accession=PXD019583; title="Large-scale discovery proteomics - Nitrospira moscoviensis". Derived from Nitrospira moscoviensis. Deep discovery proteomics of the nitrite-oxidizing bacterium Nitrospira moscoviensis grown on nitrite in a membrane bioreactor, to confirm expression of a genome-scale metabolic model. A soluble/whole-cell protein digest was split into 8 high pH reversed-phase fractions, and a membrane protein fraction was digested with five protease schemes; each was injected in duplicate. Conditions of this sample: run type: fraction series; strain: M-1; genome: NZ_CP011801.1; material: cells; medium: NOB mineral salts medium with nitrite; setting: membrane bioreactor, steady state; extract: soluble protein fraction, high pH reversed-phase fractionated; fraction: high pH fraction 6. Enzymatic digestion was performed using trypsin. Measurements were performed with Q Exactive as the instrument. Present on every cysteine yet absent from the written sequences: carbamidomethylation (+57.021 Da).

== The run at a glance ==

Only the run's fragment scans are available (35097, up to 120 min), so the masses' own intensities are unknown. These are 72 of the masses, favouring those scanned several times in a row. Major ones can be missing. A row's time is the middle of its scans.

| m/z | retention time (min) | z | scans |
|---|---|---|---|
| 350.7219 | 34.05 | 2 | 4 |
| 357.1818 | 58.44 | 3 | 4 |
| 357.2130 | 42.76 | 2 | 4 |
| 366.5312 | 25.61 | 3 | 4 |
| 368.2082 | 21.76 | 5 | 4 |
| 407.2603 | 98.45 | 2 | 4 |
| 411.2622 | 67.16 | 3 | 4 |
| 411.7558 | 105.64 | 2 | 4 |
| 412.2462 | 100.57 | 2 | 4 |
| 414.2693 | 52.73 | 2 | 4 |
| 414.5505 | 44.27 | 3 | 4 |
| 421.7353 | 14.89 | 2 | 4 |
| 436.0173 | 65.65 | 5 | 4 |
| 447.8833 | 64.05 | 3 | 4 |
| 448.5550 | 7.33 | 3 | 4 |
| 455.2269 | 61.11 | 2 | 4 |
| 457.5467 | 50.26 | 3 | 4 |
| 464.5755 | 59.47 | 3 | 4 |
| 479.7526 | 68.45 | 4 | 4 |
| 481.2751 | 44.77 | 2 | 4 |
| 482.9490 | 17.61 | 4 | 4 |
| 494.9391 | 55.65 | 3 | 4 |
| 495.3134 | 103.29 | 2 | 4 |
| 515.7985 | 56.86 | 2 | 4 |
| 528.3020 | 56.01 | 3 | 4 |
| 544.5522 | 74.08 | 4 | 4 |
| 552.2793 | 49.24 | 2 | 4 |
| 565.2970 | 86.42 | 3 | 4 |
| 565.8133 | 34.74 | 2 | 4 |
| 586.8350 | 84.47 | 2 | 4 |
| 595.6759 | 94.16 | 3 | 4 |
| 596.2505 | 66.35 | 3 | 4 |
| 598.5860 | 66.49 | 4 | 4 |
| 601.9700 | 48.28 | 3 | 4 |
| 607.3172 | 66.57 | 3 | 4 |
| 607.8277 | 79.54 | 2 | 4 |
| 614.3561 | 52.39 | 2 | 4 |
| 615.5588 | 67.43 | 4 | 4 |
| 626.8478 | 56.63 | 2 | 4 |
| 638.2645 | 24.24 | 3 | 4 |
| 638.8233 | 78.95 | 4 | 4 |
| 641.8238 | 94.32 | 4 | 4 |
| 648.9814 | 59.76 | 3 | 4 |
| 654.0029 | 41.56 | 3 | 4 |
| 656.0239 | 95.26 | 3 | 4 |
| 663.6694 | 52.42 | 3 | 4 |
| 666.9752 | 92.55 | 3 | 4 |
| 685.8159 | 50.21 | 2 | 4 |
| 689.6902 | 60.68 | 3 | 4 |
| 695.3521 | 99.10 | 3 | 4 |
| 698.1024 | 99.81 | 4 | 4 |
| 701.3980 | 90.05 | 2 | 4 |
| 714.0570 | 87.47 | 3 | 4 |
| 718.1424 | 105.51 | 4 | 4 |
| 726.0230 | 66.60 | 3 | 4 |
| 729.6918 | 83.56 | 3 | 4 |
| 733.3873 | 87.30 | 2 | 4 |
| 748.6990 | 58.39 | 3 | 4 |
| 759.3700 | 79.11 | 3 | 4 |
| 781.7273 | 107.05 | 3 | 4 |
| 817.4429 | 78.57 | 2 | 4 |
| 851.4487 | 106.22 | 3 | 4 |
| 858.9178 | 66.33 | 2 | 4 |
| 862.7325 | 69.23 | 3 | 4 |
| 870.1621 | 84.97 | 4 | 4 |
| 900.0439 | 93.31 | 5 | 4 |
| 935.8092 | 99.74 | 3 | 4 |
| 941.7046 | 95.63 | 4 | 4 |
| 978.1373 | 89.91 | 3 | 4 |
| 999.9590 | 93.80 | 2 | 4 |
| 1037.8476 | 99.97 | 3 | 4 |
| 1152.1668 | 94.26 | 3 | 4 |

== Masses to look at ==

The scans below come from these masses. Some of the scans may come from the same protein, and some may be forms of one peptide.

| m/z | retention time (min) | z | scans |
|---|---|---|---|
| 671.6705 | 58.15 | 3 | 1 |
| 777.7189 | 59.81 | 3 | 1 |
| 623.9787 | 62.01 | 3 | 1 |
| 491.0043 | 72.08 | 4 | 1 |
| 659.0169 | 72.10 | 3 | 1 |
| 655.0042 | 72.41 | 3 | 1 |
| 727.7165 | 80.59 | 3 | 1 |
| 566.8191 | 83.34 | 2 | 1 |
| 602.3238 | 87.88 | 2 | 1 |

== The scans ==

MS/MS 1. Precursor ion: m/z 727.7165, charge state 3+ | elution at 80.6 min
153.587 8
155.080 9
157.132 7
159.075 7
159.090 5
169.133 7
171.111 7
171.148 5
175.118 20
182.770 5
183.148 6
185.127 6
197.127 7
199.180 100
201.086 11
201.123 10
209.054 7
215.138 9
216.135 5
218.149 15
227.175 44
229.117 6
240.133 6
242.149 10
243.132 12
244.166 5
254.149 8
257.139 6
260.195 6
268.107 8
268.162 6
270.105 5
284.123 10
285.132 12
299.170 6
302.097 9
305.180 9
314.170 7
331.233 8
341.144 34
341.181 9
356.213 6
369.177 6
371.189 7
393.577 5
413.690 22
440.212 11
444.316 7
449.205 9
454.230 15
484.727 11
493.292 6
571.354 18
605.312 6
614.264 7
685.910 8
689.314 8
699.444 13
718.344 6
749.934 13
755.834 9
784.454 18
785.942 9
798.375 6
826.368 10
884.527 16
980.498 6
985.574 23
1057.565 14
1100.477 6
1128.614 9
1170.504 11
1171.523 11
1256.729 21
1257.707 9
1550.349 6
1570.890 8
Assigned peaks:
218.149 → y2 +AK
331.233 → y3 +L
444.316 → y4 +I
784.454 → y7 +PQD
1057.565 → y10 +AMA
1128.614 → y11 +A
227.175 → b2 +IL
201.123 → y2-NH3
199.180 → a2
284.123 → int(PGE)
341.144 → int(PQD)
454.230 → int(PQDI)
689.314 → int(PGEYEL)
Top candidate: ILPGEYELHAAMAPQDILAK picked at isotope +1 - 90%

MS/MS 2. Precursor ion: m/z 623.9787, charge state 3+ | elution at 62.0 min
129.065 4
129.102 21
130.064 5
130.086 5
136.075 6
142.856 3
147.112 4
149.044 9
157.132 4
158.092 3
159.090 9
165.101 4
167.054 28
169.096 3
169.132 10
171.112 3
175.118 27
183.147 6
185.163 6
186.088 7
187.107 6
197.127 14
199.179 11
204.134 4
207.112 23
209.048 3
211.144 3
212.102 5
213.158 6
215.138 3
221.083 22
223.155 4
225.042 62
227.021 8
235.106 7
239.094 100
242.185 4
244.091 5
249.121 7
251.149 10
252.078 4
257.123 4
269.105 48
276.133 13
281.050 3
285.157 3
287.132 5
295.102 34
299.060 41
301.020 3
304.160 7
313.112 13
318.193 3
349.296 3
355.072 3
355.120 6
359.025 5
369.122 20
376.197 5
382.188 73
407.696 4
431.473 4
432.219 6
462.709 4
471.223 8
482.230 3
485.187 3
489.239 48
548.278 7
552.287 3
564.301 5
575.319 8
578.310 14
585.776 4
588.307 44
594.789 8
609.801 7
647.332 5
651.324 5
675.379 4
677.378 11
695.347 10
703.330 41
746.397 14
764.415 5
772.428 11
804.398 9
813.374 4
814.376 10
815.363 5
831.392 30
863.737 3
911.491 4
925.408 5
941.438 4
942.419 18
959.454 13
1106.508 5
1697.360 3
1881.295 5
Assigned peaks:
175.118 → y1 +R
304.160 → y2 +E
432.219 → y3 +Q
489.239 → y4 +G
588.307 → y5 +V
703.330 → y6 +D
831.392 → y7 +Q
959.454 → y8 +Q
1106.508 → y9 +F
269.105 → b2 +MH
382.188 → b3 +I
578.310 → b5 +PV
677.378 → b6 +V
764.415 → b7 +S
158.092 → y1-NH3
287.132 → y2-NH3
471.223 → y4-H2O
813.374 → y7-H2O
941.438 → y8-H2O
942.419 → y8-NH3
746.397 → b7-H2O
285.157 → int(VGQ)
Top candidate: MHIPVVSFQQDVGQER - 99%

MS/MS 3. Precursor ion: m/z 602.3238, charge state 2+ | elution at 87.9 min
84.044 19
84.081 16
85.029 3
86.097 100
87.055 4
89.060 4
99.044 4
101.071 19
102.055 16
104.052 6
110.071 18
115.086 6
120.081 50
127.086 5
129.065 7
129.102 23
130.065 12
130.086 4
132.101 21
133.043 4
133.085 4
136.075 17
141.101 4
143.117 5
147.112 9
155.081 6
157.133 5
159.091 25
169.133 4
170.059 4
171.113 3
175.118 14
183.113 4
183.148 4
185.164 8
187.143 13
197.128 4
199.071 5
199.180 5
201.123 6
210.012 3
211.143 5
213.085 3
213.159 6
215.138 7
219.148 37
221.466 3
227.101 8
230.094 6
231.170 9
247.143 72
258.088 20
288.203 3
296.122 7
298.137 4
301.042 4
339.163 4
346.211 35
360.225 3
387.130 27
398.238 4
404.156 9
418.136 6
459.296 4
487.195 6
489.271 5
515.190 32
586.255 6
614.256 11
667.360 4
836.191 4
Assigned peaks:
132.101 → y1 +I
231.170 → y2 +V
247.143 → b2 +VF
346.211 → b3 +V
459.296 → b4 +L
213.159 → y2-H2O
219.148 → a2
360.225 → int(FVL)
387.130 → int(PCE)
418.136 → int(CEQ)
515.190 → int(PCEQ)
614.256 → int(PCEQV)
84.044 → immonium E-H2O
86.097 → immonium L/I
101.071 → immonium Q
102.055 → immonium E
120.081 → immonium F
133.043 → immonium C(cam)
Top candidate: VFVLPCEQVI - 98%

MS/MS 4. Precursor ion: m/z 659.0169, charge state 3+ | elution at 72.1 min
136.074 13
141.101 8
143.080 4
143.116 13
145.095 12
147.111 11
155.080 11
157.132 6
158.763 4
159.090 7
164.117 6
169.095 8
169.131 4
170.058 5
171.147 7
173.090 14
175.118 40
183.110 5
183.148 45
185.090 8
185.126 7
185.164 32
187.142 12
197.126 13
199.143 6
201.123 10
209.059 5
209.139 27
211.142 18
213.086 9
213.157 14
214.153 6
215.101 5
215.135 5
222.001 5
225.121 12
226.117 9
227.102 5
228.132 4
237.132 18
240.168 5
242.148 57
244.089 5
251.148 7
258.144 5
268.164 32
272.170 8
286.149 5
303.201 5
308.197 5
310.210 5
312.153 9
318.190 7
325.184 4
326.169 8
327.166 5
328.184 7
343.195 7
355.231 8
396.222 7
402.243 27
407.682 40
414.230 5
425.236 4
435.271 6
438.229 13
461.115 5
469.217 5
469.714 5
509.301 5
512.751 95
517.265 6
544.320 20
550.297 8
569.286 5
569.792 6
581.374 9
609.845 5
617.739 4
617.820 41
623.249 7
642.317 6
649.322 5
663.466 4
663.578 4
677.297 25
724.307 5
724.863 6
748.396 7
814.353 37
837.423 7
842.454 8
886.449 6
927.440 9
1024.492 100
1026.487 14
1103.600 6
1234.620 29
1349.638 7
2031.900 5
Assigned peaks:
175.118 → y1 +R
402.243 → y4 +VGA
517.265 → y5 +D
677.297 → y6 +C
814.353 → y7 +H
407.682 → y7(2+)
927.440 → y8 +L
1024.492 → y9 +P
512.751 → y9(2+)
569.286 → y10(2+) +L
1234.620 → y11 +P
617.820 → y11(2+)
1349.638 → y12 +D
724.863 → y13(2+) +V
173.090 → b2 +AT
414.230 → b4 +LQ
286.149 → y3-NH3
155.080 → b2-H2O
268.164 → b3-H2O
396.222 → b4-H2O
509.301 → b5-H2O
145.095 → a2
183.148 → int(PL-CO)
185.090 → int(DP-CO)
185.164 → int(LV-CO)
187.142 → int(TL-CO)
197.126 → int(TL-H2O)
211.142 → int(PL)
213.086 → int(DP)
213.157 → int(LV)
214.153 → int(LQ-CO)
215.101 → int(VD)
215.135 → int(TL)
228.132 → int(VGA)
242.148 → int(LQ)
251.148 → int(LH)
308.197 → int(PLP)
312.153 → int(VDP)
325.184 → int(TLQ-H2O)
326.169 → int(DPL)
328.184 → int(LVD)
343.195 → int(TLQ)
355.231 → int(LQL)
425.236 → int(LVDP)
569.792 → y10(2+)+i
Top candidate: ATLQLVDPLPLHCDVGAR - 99%

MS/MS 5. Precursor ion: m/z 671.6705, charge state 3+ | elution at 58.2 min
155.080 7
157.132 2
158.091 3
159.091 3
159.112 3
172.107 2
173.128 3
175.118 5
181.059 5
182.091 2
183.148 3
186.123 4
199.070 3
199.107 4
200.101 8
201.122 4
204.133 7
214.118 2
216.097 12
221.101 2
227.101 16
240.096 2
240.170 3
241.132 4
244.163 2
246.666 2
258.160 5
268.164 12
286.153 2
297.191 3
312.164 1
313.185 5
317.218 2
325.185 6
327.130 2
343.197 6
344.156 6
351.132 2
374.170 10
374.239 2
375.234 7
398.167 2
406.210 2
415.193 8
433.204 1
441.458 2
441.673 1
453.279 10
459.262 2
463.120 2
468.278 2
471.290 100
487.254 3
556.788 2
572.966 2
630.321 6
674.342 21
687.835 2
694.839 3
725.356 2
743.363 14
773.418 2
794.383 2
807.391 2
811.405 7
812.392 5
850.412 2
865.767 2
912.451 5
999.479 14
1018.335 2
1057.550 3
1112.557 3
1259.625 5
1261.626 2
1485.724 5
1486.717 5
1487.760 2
Assigned peaks:
175.118 → y1 +R
375.234 → y3 +VT
674.342 → y6 +PSD
811.405 → y7 +H
406.210 → y7(2+)
912.451 → y8 +T
999.479 → y9 +S
1112.557 → y10 +L
556.788 → y10(2+)
1259.625 → y11 +F
630.321 → y11(2+)
694.839 → y12(2+) +E
1485.724 → y13 +P
743.363 → y13(2+)
216.097 → b2 +SQ
344.156 → b3 +Q
415.193 → b4 +A
158.091 → y1-NH3
258.160 → y2-H2O
794.383 → y7-NH3
199.070 → b2-NH3
327.130 → b3-NH3
398.167 → b4-NH3
313.185 → int(QAI)
374.170 → int(PEF)
487.254 → int(IPEF)
1486.717 → y13+i
Top candidate: SQQAIPEFLSTHPSDVTR - 99%

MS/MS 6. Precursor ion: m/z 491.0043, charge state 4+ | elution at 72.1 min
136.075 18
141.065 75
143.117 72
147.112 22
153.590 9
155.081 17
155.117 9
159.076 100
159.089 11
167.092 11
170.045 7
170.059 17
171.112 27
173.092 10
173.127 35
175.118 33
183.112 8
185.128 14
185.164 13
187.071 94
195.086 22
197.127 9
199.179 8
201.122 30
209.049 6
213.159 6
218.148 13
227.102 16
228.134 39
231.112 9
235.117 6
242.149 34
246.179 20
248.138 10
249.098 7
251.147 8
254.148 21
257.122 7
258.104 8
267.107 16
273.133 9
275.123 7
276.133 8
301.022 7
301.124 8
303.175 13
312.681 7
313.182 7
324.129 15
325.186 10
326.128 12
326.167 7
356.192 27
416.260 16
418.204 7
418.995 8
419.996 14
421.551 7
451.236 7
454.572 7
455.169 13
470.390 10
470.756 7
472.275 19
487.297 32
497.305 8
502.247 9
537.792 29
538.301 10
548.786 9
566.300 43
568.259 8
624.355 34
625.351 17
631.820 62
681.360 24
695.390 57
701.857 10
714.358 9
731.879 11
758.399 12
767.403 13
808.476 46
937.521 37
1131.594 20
Assigned peaks:
175.118 → y1 +R
303.175 → y2 +Q
416.260 → y3 +L
487.297 → y4 +A
624.355 → y5 +H
312.681 → y5(2+)
695.390 → y6 +A
808.476 → y7 +I
937.521 → y8 +E
313.182 → y8(3+)
537.792 → y9(2+) +H
1131.594 → y10 +G
566.300 → y10(2+)
631.820 → y11(2+) +M
421.551 → y11(3+)
681.360 → y12(2+) +V
454.572 → y12(3+)
731.879 → y13(2+) +T
767.403 → y14(2+) +A
187.071 → b2 +GE
258.104 → b3 +A
758.399 → y14-H2O(2+)
568.259 → b12-H2O(2+)
159.076 → a2
143.117 → int(GL-CO)
155.081 → int(AT-H2O)
167.092 → int(GH-CO)
171.112 → int(GL)
173.092 → int(AT)
173.127 → int(TV-CO)
183.112 → int(TV-H2O)
185.128 → int(LA)
195.086 → int(GH)
201.122 → int(TV)
242.149 → int(LQ)
249.098 → int(HE-H2O)
267.107 → int(HE)
324.129 → int(GHE)
326.128 → int(MGH)
455.169 → int(MGHE)
Top candidate: GEAGLATVMGHEIAHALQR - 99%

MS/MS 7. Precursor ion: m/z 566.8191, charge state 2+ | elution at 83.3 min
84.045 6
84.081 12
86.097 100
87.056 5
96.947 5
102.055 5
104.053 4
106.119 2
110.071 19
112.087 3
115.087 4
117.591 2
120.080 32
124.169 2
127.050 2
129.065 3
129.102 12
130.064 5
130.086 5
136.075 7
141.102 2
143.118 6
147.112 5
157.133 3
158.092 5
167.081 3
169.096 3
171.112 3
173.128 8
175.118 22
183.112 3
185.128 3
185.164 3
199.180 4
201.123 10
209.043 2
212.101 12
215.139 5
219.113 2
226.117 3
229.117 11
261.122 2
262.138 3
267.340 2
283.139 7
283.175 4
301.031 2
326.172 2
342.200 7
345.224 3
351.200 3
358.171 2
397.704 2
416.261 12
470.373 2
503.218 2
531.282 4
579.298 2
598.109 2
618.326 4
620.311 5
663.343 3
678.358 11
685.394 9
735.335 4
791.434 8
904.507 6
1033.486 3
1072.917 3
Assigned peaks:
175.118 → y1 +R
345.224 → y3 +GL
416.261 → y4 +A
531.282 → y5 +D
678.358 → y6 +F
791.434 → y7 +L
904.507 → y8 +L
229.117 → b2 +LD
342.200 → b3 +L
158.092 → y1-NH3
201.123 → a2
129.065 → int(AG)
143.118 → int(GL-CO)
171.112 → int(GL)
86.097 → immonium L/I
112.087 → immonium R-NH3
120.080 → immonium F
Top candidate: LDLLFDAGLR - 99%

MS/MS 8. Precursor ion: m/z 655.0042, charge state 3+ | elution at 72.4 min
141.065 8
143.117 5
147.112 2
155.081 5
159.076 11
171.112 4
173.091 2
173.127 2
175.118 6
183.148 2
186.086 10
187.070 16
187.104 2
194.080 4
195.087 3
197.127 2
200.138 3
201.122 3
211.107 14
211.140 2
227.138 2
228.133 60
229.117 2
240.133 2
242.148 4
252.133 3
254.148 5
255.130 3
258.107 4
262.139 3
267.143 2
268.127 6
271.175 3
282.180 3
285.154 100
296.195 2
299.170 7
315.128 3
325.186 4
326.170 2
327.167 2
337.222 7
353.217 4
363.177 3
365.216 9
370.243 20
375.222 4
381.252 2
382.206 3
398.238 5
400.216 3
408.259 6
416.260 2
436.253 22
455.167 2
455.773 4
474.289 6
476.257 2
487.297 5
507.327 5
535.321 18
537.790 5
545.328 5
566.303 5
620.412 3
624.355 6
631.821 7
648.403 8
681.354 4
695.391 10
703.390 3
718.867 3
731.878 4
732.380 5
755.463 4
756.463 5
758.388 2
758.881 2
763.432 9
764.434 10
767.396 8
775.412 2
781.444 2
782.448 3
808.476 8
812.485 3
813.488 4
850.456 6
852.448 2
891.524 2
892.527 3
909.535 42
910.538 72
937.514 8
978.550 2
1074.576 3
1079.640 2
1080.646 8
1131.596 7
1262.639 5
Assigned peaks:
175.118 → y1 +R
416.260 → y3 +LQ
487.297 → y4 +A
624.355 → y5 +H
695.391 → y6 +A
808.476 → y7 +I
937.514 → y8 +E
1074.576 → y9 +H
537.790 → y9(2+)
1131.596 → y10 +G
566.303 → y10(2+)
1262.639 → y11 +M
631.821 → y11(2+)
681.354 → y12(2+) +V
731.878 → y13(2+) +T
767.396 → y14(2+) +A
852.448 → y16(2+) +GL
187.070 → b2 +GE
258.107 → b3 +A
315.128 → b4 +G
758.388 → y14-H2O(2+)
758.881 → y14-NH3(2+)
159.076 → a2
732.380 → y13(2+)+i
Top candidate: GEAGLATVMGHEIAHALQR picked at isotope +2 - 99%

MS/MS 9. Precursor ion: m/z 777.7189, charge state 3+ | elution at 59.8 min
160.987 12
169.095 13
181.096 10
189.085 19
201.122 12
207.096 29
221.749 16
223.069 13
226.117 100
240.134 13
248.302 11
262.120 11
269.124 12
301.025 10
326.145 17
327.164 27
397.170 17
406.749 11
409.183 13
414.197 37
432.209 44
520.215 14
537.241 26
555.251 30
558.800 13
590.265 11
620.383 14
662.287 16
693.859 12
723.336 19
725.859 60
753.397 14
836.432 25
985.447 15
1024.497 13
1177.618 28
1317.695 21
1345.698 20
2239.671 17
Assigned peaks:
207.096 → y2 +TS
432.209 → y4 +PQ
1024.497 → y10
269.124 → b4
326.145 → b5 +G
555.251 → b7 +TQ
723.336 → b9 +PA
836.432 → b18(2+)
189.085 → y2-H2O
414.197 → y4-H2O
409.183 → b6-H2O
537.241 → b7-H2O
240.134 → int(APA)
327.164 → int(TQP)
Top candidate: GPGGGTQPAPAPYRPPIGPMPQTS - 90%

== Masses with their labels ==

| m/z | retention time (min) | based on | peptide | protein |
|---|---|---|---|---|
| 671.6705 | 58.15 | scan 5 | SQQAIPEFLSTHPSDVTR | Putative Peptidase M48, Ste24p (A0A0K2GFH7) |
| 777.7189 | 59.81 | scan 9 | GPGGGTQPAPAPYRPPIGPMPQTS | Putative Peptidase M48, Ste24p (A0A0K2GFH7) |
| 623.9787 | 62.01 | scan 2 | MHIPVVSFQQDVGQER | Rhodanese domain-containing protein (A0A0K2GA36) |
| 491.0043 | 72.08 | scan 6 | GEAGLATVMGHEIAHALQR | Putative Peptidase M48, Ste24p (A0A0K2GFH7) |
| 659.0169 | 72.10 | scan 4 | ATLQLVDPLPLHCDVGAR | Rhodanese domain-containing protein (A0A0K2GA36) |
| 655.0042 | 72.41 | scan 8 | GEAGLATVMGHEIAHALQR picked at isotope +2 | Putative Peptidase M48, Ste24p (A0A0K2GFH7) |
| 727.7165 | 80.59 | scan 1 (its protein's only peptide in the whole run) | ILPGEYELHAAMAPQDILAK picked at isotope +1 | mltG (rests on one peptide) |
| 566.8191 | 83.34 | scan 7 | LDLLFDAGLR | Rhodanese domain-containing protein (A0A0K2GA36) |
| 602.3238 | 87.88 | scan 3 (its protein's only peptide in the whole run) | VFVLPCEQVI | Nitrogen regulatory protein P-II (A0A0K2GD98) (rests on one peptide) |

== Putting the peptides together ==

- Scans 2, 4 and 7: 3 peptides of Rhodanese domain-containing protein (NITMOv2_1005, A0A0K2GA36). These scans cover residues 58-73, 487-504 and 616-625 of its 933 residues.
- Scans 5, 6, 8 and 9: 3 peptides of Putative Peptidase M48, Ste24p (NITMOv2_3322, A0A0K2GFH7). These scans cover residues 145-163, 259-276 and 293-316 of its 316 residues.